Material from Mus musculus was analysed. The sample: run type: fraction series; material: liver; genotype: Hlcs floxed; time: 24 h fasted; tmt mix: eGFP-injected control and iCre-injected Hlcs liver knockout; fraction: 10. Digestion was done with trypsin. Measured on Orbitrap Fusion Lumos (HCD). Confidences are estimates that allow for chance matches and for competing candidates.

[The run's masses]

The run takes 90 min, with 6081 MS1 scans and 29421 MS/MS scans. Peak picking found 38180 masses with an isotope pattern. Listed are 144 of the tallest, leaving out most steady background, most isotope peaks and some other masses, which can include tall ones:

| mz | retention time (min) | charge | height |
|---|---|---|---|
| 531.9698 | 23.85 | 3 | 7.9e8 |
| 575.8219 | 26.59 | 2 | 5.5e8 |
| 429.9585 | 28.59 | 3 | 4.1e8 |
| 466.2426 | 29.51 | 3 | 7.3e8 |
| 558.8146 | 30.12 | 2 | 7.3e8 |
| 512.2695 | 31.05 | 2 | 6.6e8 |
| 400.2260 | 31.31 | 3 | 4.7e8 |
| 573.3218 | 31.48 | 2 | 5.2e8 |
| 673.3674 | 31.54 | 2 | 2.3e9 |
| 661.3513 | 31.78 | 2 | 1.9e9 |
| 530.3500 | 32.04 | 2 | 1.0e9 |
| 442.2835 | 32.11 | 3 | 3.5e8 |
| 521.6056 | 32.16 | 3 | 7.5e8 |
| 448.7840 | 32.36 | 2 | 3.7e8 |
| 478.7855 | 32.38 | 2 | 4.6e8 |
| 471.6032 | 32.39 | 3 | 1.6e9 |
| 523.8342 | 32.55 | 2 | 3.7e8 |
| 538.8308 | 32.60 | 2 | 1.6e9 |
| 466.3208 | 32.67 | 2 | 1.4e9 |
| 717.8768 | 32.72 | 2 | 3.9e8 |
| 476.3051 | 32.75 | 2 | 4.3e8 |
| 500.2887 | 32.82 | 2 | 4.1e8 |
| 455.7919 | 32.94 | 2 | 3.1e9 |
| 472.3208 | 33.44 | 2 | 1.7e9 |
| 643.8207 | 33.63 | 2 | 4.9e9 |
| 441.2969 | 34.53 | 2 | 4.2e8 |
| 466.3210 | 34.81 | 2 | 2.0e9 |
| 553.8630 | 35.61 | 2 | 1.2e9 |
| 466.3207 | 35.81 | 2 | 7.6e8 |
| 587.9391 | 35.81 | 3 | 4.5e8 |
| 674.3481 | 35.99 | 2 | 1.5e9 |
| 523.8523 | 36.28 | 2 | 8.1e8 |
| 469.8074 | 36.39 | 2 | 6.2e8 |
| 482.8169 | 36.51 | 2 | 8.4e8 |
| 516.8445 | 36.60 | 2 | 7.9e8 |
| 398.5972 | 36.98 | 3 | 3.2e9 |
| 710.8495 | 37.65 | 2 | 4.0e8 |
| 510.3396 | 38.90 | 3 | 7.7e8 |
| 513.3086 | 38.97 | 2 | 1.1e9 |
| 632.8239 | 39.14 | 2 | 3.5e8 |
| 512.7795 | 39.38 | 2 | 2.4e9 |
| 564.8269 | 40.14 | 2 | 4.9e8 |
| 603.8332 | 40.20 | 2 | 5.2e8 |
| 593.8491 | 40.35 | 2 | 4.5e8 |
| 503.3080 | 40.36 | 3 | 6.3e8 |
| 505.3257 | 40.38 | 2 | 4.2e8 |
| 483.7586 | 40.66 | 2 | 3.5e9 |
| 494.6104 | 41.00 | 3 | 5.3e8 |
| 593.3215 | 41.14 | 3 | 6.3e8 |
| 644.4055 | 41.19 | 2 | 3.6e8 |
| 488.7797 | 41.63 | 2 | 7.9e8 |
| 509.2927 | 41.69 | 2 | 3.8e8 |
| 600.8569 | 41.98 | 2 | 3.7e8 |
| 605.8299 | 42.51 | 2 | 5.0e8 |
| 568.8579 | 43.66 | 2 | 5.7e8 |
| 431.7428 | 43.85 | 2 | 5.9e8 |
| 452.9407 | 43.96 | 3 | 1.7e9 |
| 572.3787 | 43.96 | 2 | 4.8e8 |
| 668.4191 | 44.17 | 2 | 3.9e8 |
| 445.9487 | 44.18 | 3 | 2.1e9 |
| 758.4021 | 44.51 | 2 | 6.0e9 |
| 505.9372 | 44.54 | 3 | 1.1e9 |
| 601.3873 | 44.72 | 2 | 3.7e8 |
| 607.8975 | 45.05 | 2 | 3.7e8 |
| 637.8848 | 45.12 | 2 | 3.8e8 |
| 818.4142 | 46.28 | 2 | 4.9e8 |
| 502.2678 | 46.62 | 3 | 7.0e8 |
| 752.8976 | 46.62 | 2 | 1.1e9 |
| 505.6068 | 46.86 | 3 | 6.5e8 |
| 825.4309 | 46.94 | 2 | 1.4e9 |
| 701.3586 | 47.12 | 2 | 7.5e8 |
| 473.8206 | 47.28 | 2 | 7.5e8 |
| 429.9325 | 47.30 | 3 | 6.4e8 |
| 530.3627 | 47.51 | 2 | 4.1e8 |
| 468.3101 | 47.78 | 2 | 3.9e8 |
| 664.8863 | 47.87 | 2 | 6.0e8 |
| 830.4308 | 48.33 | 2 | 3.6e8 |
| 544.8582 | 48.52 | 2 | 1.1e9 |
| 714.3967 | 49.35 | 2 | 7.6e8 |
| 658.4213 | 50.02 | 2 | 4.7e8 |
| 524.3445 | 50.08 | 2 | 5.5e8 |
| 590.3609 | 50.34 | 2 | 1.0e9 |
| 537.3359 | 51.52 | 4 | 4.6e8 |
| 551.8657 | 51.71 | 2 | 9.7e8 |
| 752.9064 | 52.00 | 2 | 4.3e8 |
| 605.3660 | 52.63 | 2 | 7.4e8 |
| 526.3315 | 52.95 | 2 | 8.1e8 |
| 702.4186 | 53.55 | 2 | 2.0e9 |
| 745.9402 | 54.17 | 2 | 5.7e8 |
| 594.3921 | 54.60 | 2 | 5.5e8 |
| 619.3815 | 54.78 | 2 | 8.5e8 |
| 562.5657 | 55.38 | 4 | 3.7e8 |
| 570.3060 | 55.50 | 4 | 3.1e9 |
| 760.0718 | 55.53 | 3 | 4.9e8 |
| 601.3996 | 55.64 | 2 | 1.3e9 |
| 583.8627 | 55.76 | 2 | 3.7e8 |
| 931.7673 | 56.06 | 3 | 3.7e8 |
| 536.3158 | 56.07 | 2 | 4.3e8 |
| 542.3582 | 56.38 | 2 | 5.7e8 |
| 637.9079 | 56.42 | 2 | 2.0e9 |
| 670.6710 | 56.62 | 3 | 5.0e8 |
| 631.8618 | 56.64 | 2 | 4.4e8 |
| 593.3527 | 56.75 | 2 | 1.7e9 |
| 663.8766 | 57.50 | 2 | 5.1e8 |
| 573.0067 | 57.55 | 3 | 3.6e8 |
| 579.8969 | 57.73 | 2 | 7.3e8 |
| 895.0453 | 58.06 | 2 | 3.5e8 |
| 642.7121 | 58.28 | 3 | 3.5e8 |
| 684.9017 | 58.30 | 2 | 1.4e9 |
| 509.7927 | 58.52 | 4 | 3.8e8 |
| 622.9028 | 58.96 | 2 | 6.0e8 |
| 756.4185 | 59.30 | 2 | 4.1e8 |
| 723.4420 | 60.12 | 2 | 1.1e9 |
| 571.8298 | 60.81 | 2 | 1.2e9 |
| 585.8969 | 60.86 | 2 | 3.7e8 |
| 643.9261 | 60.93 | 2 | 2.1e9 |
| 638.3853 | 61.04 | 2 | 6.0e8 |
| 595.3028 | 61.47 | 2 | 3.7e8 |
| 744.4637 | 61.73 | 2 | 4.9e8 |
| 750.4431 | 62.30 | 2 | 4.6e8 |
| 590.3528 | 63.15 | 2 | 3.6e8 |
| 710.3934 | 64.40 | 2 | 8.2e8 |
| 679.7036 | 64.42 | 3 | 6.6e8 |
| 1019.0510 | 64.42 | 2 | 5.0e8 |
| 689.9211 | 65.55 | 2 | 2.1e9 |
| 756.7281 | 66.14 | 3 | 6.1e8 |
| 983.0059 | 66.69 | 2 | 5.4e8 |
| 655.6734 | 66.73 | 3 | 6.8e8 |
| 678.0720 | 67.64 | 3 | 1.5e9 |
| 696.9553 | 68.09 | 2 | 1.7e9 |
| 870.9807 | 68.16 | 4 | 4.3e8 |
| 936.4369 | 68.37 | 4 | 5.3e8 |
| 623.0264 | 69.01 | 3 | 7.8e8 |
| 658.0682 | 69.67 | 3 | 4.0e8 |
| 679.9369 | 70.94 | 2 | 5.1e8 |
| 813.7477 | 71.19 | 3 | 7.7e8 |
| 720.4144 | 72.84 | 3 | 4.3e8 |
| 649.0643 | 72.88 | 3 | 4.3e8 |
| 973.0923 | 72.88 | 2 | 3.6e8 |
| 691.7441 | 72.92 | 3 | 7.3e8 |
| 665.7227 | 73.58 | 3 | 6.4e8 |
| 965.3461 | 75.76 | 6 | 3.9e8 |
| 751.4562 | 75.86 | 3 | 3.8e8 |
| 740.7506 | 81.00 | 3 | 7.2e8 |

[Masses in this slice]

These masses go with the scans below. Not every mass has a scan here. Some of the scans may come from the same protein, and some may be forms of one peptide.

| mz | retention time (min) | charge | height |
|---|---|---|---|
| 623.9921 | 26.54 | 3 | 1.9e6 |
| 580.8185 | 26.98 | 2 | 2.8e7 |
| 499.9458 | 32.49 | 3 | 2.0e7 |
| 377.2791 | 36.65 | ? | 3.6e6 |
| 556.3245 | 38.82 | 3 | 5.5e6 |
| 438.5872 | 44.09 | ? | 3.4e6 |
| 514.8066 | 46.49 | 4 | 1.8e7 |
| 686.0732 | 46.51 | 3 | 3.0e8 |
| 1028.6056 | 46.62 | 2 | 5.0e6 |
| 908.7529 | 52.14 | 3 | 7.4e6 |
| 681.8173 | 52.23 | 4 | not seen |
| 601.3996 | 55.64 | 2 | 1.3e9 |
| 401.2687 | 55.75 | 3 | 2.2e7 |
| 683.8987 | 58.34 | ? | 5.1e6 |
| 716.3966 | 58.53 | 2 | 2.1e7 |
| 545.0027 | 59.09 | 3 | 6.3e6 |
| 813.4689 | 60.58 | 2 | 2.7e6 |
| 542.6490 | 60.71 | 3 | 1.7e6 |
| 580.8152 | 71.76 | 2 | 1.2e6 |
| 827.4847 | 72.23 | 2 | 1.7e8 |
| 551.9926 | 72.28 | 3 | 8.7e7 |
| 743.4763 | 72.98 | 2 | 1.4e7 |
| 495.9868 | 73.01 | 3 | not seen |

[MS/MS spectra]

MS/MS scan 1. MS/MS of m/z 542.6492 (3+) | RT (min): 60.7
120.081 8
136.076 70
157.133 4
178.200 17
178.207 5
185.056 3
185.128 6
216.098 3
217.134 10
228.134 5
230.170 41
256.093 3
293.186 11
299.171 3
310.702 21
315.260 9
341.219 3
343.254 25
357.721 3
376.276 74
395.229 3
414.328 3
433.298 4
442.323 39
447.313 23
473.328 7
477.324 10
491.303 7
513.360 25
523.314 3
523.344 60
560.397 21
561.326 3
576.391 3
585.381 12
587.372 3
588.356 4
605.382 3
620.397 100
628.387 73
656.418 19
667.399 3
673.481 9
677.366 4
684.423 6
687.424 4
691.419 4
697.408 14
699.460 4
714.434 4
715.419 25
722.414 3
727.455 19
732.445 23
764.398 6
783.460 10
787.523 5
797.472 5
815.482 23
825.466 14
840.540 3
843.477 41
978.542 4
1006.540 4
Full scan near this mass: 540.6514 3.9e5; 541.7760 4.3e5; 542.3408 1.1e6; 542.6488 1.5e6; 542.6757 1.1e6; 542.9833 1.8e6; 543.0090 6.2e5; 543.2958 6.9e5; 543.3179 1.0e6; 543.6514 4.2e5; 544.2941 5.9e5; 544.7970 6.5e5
Explained peaks: 376.276: y(1), 523.344: y(2), 620.397: y(3), 310.702: y(3) 2+, 783.460: y(4), 343.254: b(1), 442.323: b(2), 513.360: b(3), 628.387: b(4), 715.419: b(5), 843.477: b(6), 1006.540: b(7), 697.408: b(5)-H2O, 825.466: b(6)-H2O, 315.260: a(1), 414.328: a(2), 687.424: a(5), 815.482: a(6), 978.542: a(7), 216.098: internal SQ, 120.081: imm. F, 136.076: imm. Y, 230.170: whole tag
Top hit: [+229.1629]-LVADSQYPFK[+229.1629] 99%
From: Cathepsin O (Ctso, Q8BM88)

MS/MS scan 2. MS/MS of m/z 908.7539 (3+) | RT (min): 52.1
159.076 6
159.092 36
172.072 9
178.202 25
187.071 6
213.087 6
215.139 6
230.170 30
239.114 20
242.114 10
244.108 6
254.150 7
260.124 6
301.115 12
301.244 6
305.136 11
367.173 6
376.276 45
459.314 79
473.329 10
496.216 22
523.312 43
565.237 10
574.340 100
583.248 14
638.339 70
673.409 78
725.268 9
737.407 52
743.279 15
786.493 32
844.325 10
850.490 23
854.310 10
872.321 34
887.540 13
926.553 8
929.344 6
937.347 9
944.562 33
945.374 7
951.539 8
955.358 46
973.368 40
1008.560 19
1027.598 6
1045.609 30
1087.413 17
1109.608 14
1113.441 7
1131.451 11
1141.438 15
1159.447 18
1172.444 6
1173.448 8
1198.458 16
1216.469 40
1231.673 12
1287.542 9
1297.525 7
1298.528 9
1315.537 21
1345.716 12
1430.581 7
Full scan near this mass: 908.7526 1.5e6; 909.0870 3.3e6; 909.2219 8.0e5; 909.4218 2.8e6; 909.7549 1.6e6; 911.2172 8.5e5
Explained peaks: 376.276: y(1), 523.312: y(2), 638.339: y(3), 737.407: y(4), 850.490: y(5), 951.539: y(6), 1008.560: y(7), 1109.608: y(8), 239.114: b(2), 367.173: b(3), 496.216: b(4), 583.248: b(5), 743.279: b(6), 872.321: b(7), 973.368: b(8), 1159.447: b(9), 1216.469: b(10), 1315.537: b(11), 459.314: y(2)-CH4SO, 574.340: y(3)-CH4SO, 673.409: y(4)-CH4SO, 786.493: y(5)-CH4SO, 887.540: y(6)-CH4SO, 944.562: y(7)-CH4SO, 1045.609: y(8)-CH4SO, 1231.673: y(10)-CH4SO, 1345.716: y(11)-CH4SO, 565.237: b(5)-H2O, 725.268: b(6)-H2O, 854.310: b(7)-H2O, 955.358: b(8)-H2O, 1141.438: b(9)-H2O, 1198.458: b(10)-H2O, 1297.525: b(11)-H2O, 844.325: a(7), 945.374: a(8), 1131.451: a(9), 1287.542: a(11), 159.076: internal TG, 172.072: internal NG, 187.071: internal GE, 215.139: internal TL, 242.114: internal TGT-H2O, 244.108: internal WG, 260.124: internal TGT, 301.115: internal NGE, 159.092: imm. W, 230.170: whole tag, 1298.528: b(11)-H2O M+1
Top hit: HTQESC[+57.0215]ETWGVNGETGTLVDM[+15.9949]K[+229.1629] 99%
From: T-complex protein 1 subunit gamma (Cct3, P80318)

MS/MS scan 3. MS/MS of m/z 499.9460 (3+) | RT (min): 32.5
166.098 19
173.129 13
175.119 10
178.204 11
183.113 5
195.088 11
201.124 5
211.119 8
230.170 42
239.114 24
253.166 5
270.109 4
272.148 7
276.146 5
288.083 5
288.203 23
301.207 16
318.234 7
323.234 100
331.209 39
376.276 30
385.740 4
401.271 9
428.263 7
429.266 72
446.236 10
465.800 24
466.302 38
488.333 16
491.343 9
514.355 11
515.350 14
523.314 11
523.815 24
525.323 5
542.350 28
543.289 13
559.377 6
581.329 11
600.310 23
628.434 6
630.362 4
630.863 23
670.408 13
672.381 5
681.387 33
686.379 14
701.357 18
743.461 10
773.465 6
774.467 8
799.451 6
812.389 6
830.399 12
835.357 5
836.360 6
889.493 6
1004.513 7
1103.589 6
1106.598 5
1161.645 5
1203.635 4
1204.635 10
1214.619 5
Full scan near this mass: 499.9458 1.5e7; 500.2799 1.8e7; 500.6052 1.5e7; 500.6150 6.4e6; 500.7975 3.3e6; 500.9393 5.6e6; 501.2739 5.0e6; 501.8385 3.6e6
Explained peaks: 376.276: y(1), 323.234: y(3) 2+, 465.800: y(6) 2+, 523.314: y(7) 2+, 630.362: y(9) 2+, 239.114: b(2), 515.350: y(2)-NH3, 628.434: y(3)-NH3, 743.461: y(4)-NH3, 835.357: b(8)-H2O, 211.119: a(2), 288.083: internal DDG, 230.170: whole tag
Top hit: HTVDDGLDIRK[+229.1629] 99%
From: Cullin-associated NEDD8-dissociated protein 1 (Cand1, Q6ZQ38)

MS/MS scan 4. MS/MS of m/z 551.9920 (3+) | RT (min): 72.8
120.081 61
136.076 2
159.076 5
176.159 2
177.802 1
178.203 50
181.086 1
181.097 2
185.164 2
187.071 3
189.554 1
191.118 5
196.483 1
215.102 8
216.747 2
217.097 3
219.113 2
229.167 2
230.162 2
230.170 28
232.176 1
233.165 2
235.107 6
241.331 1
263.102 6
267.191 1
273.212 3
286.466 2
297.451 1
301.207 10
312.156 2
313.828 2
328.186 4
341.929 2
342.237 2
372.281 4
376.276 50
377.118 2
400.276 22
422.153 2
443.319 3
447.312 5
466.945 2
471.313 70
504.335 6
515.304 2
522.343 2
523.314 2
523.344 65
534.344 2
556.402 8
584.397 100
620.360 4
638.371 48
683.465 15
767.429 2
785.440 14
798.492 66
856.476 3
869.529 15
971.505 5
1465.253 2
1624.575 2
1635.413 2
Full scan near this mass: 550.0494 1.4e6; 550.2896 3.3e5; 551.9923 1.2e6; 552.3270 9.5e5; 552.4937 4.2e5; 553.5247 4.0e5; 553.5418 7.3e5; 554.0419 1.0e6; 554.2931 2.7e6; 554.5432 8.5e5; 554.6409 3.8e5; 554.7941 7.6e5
Explained peaks: 376.276: y(1), 523.344: y(2), 638.371: y(3), 785.440: y(4), 856.476: y(5), 971.505: y(6), 301.207: b(1), 400.276: b(2), 471.313: b(3), 584.397: b(4), 683.465: b(5), 798.492: b(6), 869.529: b(7), 620.360: y(3)-H2O, 767.429: y(4)-H2O, 273.212: a(1), 372.281: a(2), 443.319: a(3), 556.402: a(4), 159.076: internal DA-CO, 187.071: internal DA, 191.118: internal AF-CO, 215.102: internal VD, 219.113: internal AF, 235.107: internal FD-CO, 263.102: internal FD, 328.186: internal LVD, 120.081: imm. F, 230.170: whole tag
Top hit: [+229.1629]-AVALVDAFDFK[+229.1629] 99%
From: Peroxisomal acyl-coenzyme A oxidase 1 (Acox1, Q9R0H0)

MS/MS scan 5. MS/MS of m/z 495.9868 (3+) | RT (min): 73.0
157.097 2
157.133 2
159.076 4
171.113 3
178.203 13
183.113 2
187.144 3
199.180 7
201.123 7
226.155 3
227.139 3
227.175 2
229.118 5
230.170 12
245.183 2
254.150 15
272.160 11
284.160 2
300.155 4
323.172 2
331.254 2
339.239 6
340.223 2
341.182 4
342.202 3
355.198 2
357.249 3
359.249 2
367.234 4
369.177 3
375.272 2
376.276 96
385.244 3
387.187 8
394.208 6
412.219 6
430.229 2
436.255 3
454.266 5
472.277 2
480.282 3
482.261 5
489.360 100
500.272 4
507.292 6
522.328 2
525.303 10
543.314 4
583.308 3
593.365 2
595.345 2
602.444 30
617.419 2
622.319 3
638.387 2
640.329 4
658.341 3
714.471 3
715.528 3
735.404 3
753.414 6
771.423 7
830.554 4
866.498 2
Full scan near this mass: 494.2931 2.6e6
Explained peaks: 376.276: y(1), 489.360: y(2), 245.183: y(2) 2+, 602.444: y(3), 715.528: y(4), 830.554: y(5), 171.113: b(2), 272.160: b(3), 385.244: b(4), 472.277: b(5), 543.314: b(6), 771.423: b(8), 359.249: y(1)-NH3, 254.150: b(3)-H2O, 367.234: b(4)-H2O, 454.266: b(5)-H2O, 525.303: b(6)-H2O, 638.387: b(7)-H2O, 753.414: b(8)-H2O, 866.498: b(9)-H2O, 357.249: a(4), 159.076: internal GT, 183.113: internal LS-H2O, 199.180: internal IL-CO, 201.123: internal LS, 227.175: internal IL, 229.118: internal LD, 300.155: internal ALD, 342.202: internal LDI, 387.187: internal SALD, 230.170: whole tag
Top hit: LGTLSALDILIK[+229.1629] 99%
From: Cullin-associated NEDD8-dissociated protein 1 (Cand1, Q6ZQ38)

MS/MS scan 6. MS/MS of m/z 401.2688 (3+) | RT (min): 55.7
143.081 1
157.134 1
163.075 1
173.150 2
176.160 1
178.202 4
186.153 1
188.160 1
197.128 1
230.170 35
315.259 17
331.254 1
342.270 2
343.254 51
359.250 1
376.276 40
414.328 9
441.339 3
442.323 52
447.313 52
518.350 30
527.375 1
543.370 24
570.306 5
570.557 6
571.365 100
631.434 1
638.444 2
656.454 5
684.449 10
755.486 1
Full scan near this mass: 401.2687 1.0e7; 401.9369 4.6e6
Explained peaks: 376.276: y(1), 447.313: y(2), 518.350: y(3), 631.434: y(4), 343.254: b(1), 442.323: b(2), 571.365: b(3), 684.449: b(4), 755.486: b(5), 359.250: y(1)-NH3, 315.259: a(1), 414.328: a(2), 543.370: a(3), 656.454: a(4), 143.081: internal AA, 230.170: whole tag
Top hit: [+229.1629]-LVEIAAK[+229.1629] 99%
From: Peroxisomal acyl-coenzyme A oxidase 1 (Acox1, Q9R0H0)

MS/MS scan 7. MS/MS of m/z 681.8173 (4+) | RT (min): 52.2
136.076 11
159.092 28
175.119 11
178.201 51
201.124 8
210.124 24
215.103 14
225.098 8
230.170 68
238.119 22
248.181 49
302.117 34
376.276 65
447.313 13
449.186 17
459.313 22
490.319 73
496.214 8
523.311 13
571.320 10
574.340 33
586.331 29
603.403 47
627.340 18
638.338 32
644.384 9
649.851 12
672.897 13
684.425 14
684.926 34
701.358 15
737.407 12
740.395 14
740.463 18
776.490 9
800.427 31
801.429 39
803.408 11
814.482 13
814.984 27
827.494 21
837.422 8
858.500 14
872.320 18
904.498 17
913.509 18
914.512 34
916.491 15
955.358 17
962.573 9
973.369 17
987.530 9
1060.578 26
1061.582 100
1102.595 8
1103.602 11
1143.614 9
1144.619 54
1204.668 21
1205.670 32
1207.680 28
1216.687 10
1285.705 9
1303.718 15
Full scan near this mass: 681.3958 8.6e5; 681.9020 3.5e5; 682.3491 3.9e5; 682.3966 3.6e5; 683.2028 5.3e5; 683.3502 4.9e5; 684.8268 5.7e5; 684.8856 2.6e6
Same neutral mass as scan 2, at another charge and at about the same time. Shared peaks include scan 2's b(4), b(7), b(8), y(1), y(2), y(3) and y(4).
Explained peaks: 376.276: y(1), 523.311: y(2), 638.338: y(3), 737.407: y(4), 496.214: b(4), 872.320: b(7), 973.369: b(8), 459.313: y(2)-CH4SO, 574.340: y(3)-CH4SO, 955.358: b(8)-H2O, 159.092: imm. W, 230.170: whole tag
Top hit: HTQESC[+57.0215]ETWGVNGETGTLVDM[+15.9949]K[+229.1629] 90%
From: T-complex protein 1 subunit gamma (Cct3, P80318)

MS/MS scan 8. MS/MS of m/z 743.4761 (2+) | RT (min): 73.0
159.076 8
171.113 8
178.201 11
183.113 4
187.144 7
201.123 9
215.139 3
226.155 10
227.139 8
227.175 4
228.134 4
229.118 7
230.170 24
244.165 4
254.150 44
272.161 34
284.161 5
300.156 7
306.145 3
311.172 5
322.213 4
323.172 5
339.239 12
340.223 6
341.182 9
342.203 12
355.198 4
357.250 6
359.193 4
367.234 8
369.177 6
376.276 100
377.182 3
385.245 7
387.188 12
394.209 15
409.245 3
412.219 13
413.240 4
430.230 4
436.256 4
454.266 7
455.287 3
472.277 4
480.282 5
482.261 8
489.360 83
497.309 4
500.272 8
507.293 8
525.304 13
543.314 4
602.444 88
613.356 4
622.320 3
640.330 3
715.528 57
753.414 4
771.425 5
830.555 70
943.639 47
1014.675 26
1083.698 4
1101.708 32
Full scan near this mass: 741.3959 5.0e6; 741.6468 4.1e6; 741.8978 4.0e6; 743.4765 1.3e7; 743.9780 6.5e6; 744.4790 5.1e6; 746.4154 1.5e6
Same neutral mass as scan 5, at another charge and at about the same time. The peaks in common include scan 5's b(5), b(6), b(8), y(1), y(2), y(3), y(4) and y(5).
Explained peaks: 376.276: y(1), 489.360: y(2), 602.444: y(3), 715.528: y(4), 830.555: y(5), 943.639: y(6), 1014.675: y(7), 1101.708: y(8), 171.113: b(2), 272.161: b(3), 385.245: b(4), 472.277: b(5), 543.314: b(6), 771.425: b(8), 1083.698: y(8)-H2O, 254.150: b(3)-H2O, 367.234: b(4)-H2O, 454.266: b(5)-H2O, 525.304: b(6)-H2O, 753.414: b(8)-H2O, 244.165: a(3), 357.250: a(4), 159.076: internal GT, 183.113: internal LS-H2O, 187.144: internal TL-CO, 201.123: internal LS, 215.139: internal TL, 227.175: internal IL, 229.118: internal LD, 300.156: internal ALD, 342.203: internal LDI, 359.193: internal GTLS, 387.188: internal SALD, 413.240: internal ALDI, 455.287: internal LDIL, 230.170: whole tag
Top hit: LGTLSALDILIK[+229.1629] 99%
From: Cullin-associated NEDD8-dissociated protein 1 (Cand1, Q6ZQ38)

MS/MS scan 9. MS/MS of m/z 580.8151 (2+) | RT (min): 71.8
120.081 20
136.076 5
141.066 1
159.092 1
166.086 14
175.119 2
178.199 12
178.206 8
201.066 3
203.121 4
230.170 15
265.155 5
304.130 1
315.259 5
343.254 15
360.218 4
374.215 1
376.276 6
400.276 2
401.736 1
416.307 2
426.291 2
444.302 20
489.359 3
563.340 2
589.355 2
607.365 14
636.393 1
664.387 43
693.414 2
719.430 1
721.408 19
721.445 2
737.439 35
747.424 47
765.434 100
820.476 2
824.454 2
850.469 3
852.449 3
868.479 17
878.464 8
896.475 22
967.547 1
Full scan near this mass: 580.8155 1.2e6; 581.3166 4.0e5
Explained peaks: 166.086: y(1), 265.155: y(2), 343.254: b(1), 444.302: b(2), 607.365: b(3), 664.387: b(4), 765.434: b(5), 896.475: b(6), 426.291: b(2)-H2O, 589.355: b(3)-H2O, 747.424: b(5)-H2O, 878.464: b(6)-H2O, 315.259: a(1), 416.307: a(2), 636.393: a(4), 737.439: a(5), 868.479: a(6), 120.081: imm. F, 136.076: imm. Y, 230.170: whole tag
Top hit: [+229.1629]-LTYGTMVF 99%
From: Peroxisomal acyl-coenzyme A oxidase 1 (Acox1, Q9R0H0)

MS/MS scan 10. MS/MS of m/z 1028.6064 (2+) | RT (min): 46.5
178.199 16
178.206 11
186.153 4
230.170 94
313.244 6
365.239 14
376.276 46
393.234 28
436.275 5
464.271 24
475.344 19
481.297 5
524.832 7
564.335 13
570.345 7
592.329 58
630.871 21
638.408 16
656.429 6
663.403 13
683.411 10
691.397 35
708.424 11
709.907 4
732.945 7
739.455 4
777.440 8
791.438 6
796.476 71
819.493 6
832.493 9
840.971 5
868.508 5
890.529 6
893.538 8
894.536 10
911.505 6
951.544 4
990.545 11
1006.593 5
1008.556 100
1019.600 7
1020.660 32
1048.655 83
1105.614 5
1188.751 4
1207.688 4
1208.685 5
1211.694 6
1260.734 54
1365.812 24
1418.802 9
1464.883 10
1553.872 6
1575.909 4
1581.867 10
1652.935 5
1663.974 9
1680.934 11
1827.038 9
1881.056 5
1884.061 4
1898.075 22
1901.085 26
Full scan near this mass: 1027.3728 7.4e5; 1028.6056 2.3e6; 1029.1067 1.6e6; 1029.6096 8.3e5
Explained peaks: 376.276: y(1), 475.344: y(2), 638.408: y(3), 739.455: y(4), 796.476: y(5), 911.505: y(6), 1008.556: y(7), 1365.812: y(8), 683.411: y(8) 2+, 1464.883: y(9), 732.945: y(9) 2+, 1663.974: y(11), 832.493: y(11) 2+, 393.234: b(1), 464.271: b(2), 592.329: b(3), 691.397: b(4), 1048.655: b(5), 1260.734: b(7), 630.871: b(7) 2+, 1418.802: b(9), 709.907: b(9) 2+, 1581.867: b(10), 791.438: b(10) 2+, 1680.934: b(11), 840.971: b(11) 2+, 990.545: y(7)-H2O, 1575.909: y(10)-NH3, 365.239: a(1), 436.275: a(2), 564.335: a(3), 663.403: a(4), 1020.660: a(5), 1553.872: a(10), 1652.935: a(11), 1019.600: parent-H2O 2+, 570.345: internal K[+229.1629]PD, 656.429: internal AQVK[+229.1629], 230.170: whole tag
Top hit: [+229.1629]-YAQVK[+229.1629]PDGTYVK[+229.1629] 99%
From: Peroxisomal acyl-coenzyme A oxidase 1 (Acox1, Q9R0H0)

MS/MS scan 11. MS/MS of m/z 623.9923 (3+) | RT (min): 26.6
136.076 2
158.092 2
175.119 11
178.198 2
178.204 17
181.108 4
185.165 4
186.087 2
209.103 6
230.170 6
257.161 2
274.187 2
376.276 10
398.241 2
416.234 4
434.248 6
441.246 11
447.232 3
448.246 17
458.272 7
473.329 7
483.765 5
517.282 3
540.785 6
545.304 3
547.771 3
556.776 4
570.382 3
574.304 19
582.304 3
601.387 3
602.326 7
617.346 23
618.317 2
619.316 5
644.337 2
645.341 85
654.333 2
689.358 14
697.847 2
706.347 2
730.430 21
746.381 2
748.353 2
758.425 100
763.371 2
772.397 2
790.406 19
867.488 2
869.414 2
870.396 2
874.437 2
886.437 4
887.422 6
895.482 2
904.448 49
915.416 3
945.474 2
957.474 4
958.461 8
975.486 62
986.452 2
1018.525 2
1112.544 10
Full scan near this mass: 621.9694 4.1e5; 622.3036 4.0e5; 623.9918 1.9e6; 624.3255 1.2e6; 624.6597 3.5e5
Explained peaks: 175.119: y(1), 274.187: y(2), 458.272: y(4), 545.304: y(5), 602.326: y(6), 689.358: y(7), 790.406: y(8), 904.448: y(9), 975.486: y(10), 1112.544: y(11), 556.776: y(11) 2+, 416.234: b(2), 517.282: b(3), 574.304: b(4), 645.341: b(5), 758.425: b(6), 895.482: b(7), 448.246: b(7) 2+, 483.765: b(8) 2+, 540.785: b(9) 2+, 158.092: y(1)-NH3, 257.161: y(2)-NH3, 441.246: y(4)-NH3, 772.397: y(8)-H2O, 886.437: y(9)-H2O, 887.422: y(9)-NH3, 957.474: y(10)-H2O, 958.461: y(10)-NH3, 547.771: y(11)-H2O 2+, 582.304: b(10)-H2O 2+, 654.333: b(12)-H2O 2+, 697.847: b(13)-H2O 2+, 617.346: a(5), 730.430: a(6), 867.488: a(7), 618.317: parent-NH3 3+, 181.108: internal HA-CO, 186.087: internal AN, 209.103: internal HA, 230.170: whole tag
Top hit: [+229.1629]-GETGALHANTSGSPSVR 99%
From: Ubiquinone biosynthesis O-methyltransferase, mitochondrial (Coq3, Q8BMS4)

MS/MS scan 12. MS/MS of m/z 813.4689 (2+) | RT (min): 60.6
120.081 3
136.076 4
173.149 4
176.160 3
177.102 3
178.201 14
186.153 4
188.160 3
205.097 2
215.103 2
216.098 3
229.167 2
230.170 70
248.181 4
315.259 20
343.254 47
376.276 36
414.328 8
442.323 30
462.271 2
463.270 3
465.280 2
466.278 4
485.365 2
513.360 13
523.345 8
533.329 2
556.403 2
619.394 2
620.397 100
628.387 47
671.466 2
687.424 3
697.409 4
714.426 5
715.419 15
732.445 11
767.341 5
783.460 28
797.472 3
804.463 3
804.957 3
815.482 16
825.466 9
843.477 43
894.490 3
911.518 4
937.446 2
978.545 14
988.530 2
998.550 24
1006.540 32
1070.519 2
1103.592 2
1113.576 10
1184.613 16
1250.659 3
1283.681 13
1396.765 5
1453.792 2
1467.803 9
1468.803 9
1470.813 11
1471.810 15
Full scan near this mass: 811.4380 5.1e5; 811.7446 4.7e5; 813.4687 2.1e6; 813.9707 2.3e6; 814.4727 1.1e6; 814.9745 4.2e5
The same neutral mass as scan 1, at another charge and at about the same time. Shared peaks include that scan's b(4), b(5), b(6), b(7), y(1), y(2), y(3) and y(4).
Explained peaks: 376.276: y(1), 523.345: y(2), 620.397: y(3), 783.460: y(4), 911.518: y(5), 998.550: y(6), 1113.576: y(7), 1184.613: y(8), 1283.681: y(9), 343.254: b(1), 442.323: b(2), 513.360: b(3), 628.387: b(4), 715.419: b(5), 843.477: b(6), 1006.540: b(7), 1103.592: b(8), 1250.659: b(9), 894.490: y(5)-NH3, 697.409: b(5)-H2O, 825.466: b(6)-H2O, 988.530: b(7)-H2O, 315.259: a(1), 414.328: a(2), 485.365: a(3), 687.424: a(5), 815.482: a(6), 978.545: a(7), 804.463: parent-H2O 2+, 804.957: parent-NH3 2+, 216.098: internal SQ, 120.081: imm. F, 136.076: imm. Y, 230.170: whole tag
Top hit: [+229.1629]-LVADSQYPFK[+229.1629] 99%
From: Cathepsin O (Ctso, Q8BM88)

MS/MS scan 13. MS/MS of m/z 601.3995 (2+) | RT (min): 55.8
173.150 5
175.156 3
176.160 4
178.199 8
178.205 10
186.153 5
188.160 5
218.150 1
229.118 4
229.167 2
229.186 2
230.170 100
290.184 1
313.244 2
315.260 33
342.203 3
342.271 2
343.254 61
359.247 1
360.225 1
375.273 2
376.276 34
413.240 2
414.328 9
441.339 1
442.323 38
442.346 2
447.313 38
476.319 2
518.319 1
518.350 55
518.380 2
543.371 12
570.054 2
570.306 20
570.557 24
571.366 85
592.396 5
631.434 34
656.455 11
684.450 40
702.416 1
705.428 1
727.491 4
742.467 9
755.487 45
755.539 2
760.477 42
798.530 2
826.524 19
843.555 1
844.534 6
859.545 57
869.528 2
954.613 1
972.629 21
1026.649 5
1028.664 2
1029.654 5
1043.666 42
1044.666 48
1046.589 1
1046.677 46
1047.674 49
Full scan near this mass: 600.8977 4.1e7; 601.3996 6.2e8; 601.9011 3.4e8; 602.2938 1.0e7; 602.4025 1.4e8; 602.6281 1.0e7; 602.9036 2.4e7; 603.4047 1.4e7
Same neutral mass as scan 6, in a different charge state and at about the same time. The peaks in common include scan 6's b(2), b(3), b(4), b(5), y(1), y(2), y(3) and y(4).
Explained peaks: 376.276: y(1), 447.313: y(2), 518.350: y(3), 631.434: y(4), 760.477: y(5), 859.545: y(6), 343.254: b(1), 442.323: b(2), 571.366: b(3), 684.450: b(4), 755.487: b(5), 826.524: b(6), 359.247: y(1)-NH3, 742.467: y(5)-H2O, 315.260: a(1), 414.328: a(2), 543.371: a(3), 656.455: a(4), 727.491: a(5), 798.530: a(6), 592.396: parent-H2O 2+, 229.118: internal VE, 342.203: internal VEI, 413.240: internal VEIA, 230.170: whole tag
Top hit: [+229.1629]-LVEIAAK[+229.1629] 99%
From: Peroxisomal acyl-coenzyme A oxidase 1 (Acox1, Q9R0H0)

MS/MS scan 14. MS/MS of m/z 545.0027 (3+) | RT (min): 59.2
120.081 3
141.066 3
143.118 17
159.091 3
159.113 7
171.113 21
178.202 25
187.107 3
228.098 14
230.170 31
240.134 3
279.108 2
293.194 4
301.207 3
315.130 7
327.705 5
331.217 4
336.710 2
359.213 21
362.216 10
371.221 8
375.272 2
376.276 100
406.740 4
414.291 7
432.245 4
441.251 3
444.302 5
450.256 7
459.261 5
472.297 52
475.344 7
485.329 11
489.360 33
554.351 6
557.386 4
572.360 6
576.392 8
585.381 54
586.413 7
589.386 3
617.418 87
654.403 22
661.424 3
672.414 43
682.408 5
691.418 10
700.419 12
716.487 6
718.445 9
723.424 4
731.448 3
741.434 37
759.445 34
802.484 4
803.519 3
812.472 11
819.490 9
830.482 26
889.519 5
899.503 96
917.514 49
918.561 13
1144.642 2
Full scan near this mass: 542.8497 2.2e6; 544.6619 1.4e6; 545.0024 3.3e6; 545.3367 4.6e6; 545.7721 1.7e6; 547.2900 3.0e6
Explained peaks: 376.276: y(1), 489.360: y(2), 617.418: y(4), 716.487: y(5), 803.519: y(6), 359.213: b(1), 472.297: b(2), 585.381: b(3), 672.414: b(4), 759.445: b(5), 830.482: b(6), 917.514: b(7), 1144.642: b(10), 654.403: b(4)-H2O, 741.434: b(5)-H2O, 812.472: b(6)-H2O, 899.503: b(7)-H2O, 331.217: a(1), 444.302: a(2), 557.386: a(3), 731.448: a(5), 802.484: a(6), 889.519: a(7), 143.118: internal VA-CO, 159.113: internal SV-CO, 171.113: internal VA, 187.107: internal SV, 230.170: whole tag
Top hit: [+229.1629]-EIISSASVAGLK[+229.1629] 99%
From: Cullin-associated NEDD8-dissociated protein 1 (Cand1, Q6ZQ38)

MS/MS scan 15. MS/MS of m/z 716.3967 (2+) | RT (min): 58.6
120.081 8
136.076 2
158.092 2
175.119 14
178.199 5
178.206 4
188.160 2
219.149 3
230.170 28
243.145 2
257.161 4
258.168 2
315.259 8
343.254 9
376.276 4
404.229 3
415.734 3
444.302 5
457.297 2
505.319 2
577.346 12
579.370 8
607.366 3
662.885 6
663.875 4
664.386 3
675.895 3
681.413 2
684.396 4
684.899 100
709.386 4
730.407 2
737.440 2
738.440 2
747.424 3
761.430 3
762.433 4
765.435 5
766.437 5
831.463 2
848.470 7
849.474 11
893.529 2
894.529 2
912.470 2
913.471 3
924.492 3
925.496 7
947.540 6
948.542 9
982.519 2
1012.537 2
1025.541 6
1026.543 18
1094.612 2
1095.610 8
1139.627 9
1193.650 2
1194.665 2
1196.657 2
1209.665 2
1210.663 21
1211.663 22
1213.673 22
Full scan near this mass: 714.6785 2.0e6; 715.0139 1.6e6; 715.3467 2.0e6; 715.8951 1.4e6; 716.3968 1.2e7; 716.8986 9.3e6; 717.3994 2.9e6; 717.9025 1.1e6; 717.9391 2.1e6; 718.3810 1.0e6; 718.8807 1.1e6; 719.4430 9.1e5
Compared with scan 9, the neutral mass is about 271.16 Da heavier. Shared peaks include scan 9's b(1), b(2), b(3), b(4) and b(5).
Explained peaks: 175.119: y(1), 343.254: b(1), 444.302: b(2), 607.366: b(3), 664.386: b(4), 765.435: b(5), 912.470: b(6), 158.092: y(1)-NH3, 257.161: y(2)-NH3, 404.229: y(3)-NH3, 761.430: y(7)-CH4SO, 924.492: y(8)-CH4SO, 1025.541: y(9)-CH4SO, 747.424: b(5)-H2O, 848.470: b(6)-CH4SO, 947.540: b(7)-CH4SO, 1094.612: b(8)-CH4SO, 315.259: a(1), 579.370: a(3), 737.440: a(5), 684.396: parent-CH4SO 2+, 120.081: imm. F, 136.076: imm. Y, 230.170: whole tag
Top hit: [+229.1629]-LTYGTM[+15.9949]VFVR 99%
From: Peroxisomal acyl-coenzyme A oxidase 1 (Acox1, Q9R0H0)

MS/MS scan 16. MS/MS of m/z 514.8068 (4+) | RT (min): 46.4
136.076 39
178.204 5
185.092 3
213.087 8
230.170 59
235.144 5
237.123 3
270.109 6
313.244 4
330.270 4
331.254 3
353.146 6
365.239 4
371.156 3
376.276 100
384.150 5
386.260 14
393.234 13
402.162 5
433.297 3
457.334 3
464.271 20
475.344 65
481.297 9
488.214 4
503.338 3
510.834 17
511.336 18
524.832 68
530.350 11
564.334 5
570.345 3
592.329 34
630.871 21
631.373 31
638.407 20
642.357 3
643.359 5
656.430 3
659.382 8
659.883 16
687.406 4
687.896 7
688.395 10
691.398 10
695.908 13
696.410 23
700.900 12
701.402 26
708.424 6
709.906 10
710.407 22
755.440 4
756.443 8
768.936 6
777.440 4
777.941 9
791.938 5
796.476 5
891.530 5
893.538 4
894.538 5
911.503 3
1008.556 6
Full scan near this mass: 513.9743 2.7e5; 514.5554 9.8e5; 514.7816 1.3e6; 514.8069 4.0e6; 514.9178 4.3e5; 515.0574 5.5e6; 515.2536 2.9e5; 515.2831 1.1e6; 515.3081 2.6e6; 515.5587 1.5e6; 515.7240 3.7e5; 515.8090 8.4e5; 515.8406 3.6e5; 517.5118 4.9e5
Same neutral mass as scan 10, at another charge and at about the same time. Shared peaks include scan 10's b(7) 2+, b(9) 2+, y(1), y(2), y(3), y(5), y(6) and y(7).
Explained peaks: 376.276: y(1), 475.344: y(2), 638.407: y(3), 796.476: y(5), 911.503: y(6), 1008.556: y(7), 393.234: b(1), 464.271: b(2), 592.329: b(3), 691.398: b(4), 524.832: b(5) 2+, 630.871: b(7) 2+, 659.382: b(8) 2+, 709.906: b(9) 2+, 457.334: y(2)-H2O, 700.900: b(9)-H2O 2+, 365.239: a(1), 564.334: a(3), 185.092: internal PD-CO, 213.087: internal PD, 270.109: internal PDG, 371.156: internal PDGT, 570.345: internal K[+229.1629]PD, 656.430: internal AQVK[+229.1629], 136.076: imm. Y, 230.170: whole tag, 631.373: b(7) 2+ M+1
Top hit: [+229.1629]-YAQVK[+229.1629]PDGTYVK[+229.1629] 99%
From: Peroxisomal acyl-coenzyme A oxidase 1 (Acox1, Q9R0H0)

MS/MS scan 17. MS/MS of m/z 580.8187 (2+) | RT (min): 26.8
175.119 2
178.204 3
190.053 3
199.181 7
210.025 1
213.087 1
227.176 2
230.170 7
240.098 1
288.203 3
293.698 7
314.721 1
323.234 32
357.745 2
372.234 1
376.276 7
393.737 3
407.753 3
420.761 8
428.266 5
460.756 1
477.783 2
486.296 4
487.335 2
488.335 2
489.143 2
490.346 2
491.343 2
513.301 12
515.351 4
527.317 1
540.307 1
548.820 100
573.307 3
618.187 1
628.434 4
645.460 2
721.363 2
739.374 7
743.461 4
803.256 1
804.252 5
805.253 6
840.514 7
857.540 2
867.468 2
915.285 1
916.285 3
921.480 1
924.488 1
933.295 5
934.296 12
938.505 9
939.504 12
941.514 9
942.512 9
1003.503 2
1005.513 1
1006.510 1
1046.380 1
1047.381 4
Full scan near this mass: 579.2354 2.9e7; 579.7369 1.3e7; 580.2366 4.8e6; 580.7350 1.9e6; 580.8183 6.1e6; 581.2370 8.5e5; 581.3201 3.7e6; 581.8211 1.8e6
Explained peaks: 376.276: y(1), 645.460: y(3), 857.540: y(5), 486.296: y(6) 2+, 190.053: b(1), 515.351: y(2)-NH3, 628.434: y(3)-NH3, 743.461: y(4)-NH3, 372.234: y(4)-NH3 2+, 840.514: y(5)-NH3, 420.761: y(5)-NH3 2+, 477.783: y(6)-NH3 2+, 240.098: b(2)-CH4SO, 721.363: b(6)-CH4SO, 548.820: parent-CH4SO 2+, 230.170: whole tag
Top hit: [+42.0106]-M[+15.9949]NPDLRK[+229.1629] 90%
From: Peroxisomal acyl-coenzyme A oxidase 1 (Acox1, Q9R0H0)

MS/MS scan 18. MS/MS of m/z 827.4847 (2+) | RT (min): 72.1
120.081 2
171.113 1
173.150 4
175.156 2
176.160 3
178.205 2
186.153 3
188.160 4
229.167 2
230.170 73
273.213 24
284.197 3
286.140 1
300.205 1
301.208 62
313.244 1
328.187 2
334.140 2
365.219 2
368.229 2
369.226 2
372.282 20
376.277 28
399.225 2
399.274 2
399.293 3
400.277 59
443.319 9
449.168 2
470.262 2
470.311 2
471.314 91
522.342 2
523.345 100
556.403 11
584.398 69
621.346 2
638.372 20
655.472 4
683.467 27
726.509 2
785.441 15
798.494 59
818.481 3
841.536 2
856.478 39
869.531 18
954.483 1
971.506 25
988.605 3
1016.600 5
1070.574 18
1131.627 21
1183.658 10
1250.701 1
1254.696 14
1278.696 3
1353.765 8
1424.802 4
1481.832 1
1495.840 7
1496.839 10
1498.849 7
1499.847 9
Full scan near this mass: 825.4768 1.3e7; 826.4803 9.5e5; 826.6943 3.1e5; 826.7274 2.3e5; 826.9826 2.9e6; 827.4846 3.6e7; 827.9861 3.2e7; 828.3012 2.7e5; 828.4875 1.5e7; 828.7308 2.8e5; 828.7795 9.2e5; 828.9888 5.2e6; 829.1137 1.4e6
The same neutral mass as scan 4, in a different charge state. The peaks in common include that scan's b(6), b(7), y(1), y(2), y(3), y(4), y(5) and y(6).
Explained peaks: 376.277: y(1), 523.345: y(2), 638.372: y(3), 785.441: y(4), 856.478: y(5), 971.506: y(6), 1070.574: y(7), 1183.658: y(8), 1254.696: y(9), 1353.765: y(10), 301.208: b(1), 400.277: b(2), 471.314: b(3), 584.398: b(4), 683.467: b(5), 798.494: b(6), 869.531: b(7), 1016.600: b(8), 1131.627: b(9), 1278.696: b(10), 621.346: y(3)-NH3, 954.483: y(6)-NH3, 273.213: a(1), 372.282: a(2), 443.319: a(3), 556.403: a(4), 655.472: a(5), 841.536: a(7), 988.605: a(8), 1250.701: a(10), 818.481: parent-H2O 2+, 171.113: internal VA, 284.197: internal VAL, 286.140: internal VDA, 328.187: internal LVD, 334.140: internal DAF, 399.225: internal ALVD, 449.168: internal DAFD, 120.081: imm. F, 230.170: whole tag
Top hit: [+229.1629]-AVALVDAFDFK[+229.1629] 99%
From: Peroxisomal acyl-coenzyme A oxidase 1 (Acox1, Q9R0H0)

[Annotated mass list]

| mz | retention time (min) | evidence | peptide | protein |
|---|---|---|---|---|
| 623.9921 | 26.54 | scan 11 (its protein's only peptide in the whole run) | [+229.1629]-GETGALHANTSGSPSVR | Coq3 (rests on one peptide) |
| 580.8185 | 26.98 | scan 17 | [+42.0106]-M[+15.9949]NPDLRK[+229.1629] | Acox1 |
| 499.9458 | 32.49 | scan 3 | HTVDDGLDIRK[+229.1629] | Cand1 |
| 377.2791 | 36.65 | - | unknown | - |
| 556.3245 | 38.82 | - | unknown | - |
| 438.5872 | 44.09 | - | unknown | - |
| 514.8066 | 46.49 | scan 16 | [+229.1629]-YAQVK[+229.1629]PDGTYVK[+229.1629] | Acox1 |
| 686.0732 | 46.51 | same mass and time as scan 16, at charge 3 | [+229.1629]-YAQVK[+229.1629]PDGTYVK[+229.1629] | Acox1 |
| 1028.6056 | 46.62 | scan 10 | [+229.1629]-YAQVK[+229.1629]PDGTYVK[+229.1629] | Acox1 |
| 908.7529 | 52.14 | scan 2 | HTQESC[+57.0215]ETWGVNGETGTLVDM[+15.9949]K[+229.1629] | Cct3 |
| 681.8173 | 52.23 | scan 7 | HTQESC[+57.0215]ETWGVNGETGTLVDM[+15.9949]K[+229.1629] | Cct3 |
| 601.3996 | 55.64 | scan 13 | [+229.1629]-LVEIAAK[+229.1629] | Acox1 |
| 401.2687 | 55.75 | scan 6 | [+229.1629]-LVEIAAK[+229.1629] | Acox1 |
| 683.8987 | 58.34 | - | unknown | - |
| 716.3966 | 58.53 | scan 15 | [+229.1629]-LTYGTM[+15.9949]VFVR | Acox1 |
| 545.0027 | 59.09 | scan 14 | [+229.1629]-EIISSASVAGLK[+229.1629] | Cand1 |
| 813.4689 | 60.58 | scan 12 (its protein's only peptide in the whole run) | [+229.1629]-LVADSQYPFK[+229.1629] | Ctso (rests on one peptide) |
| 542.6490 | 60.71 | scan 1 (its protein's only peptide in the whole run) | [+229.1629]-LVADSQYPFK[+229.1629] | Ctso (rests on one peptide) |
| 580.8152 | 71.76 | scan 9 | [+229.1629]-LTYGTMVF | Acox1 |
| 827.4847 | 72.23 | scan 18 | [+229.1629]-AVALVDAFDFK[+229.1629] | Acox1 |
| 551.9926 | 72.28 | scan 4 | [+229.1629]-AVALVDAFDFK[+229.1629] | Acox1 |
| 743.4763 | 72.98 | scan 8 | LGTLSALDILIK[+229.1629] | Cand1 |
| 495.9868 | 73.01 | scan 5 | LGTLSALDILIK[+229.1629] | Cand1 |

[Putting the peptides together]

- Scans 3, 5, 8 and 14: 3 peptides of Cullin-associated NEDD8-dissociated protein 1 (Cand1, Q6ZQ38). These scans cover residues 668-679, 915-926 and 1073-1083 of its 1230 residues.
- Scans 4, 6, 9, 10, 13, 15, 16, 17 and 18: 6 peptides of Peroxisomal acyl-coenzyme A oxidase 1 (Acox1, Q9R0H0). These scans cover residues 1-7, 256-267, 273-282, 494-500 and 603-613 of its 661 residues.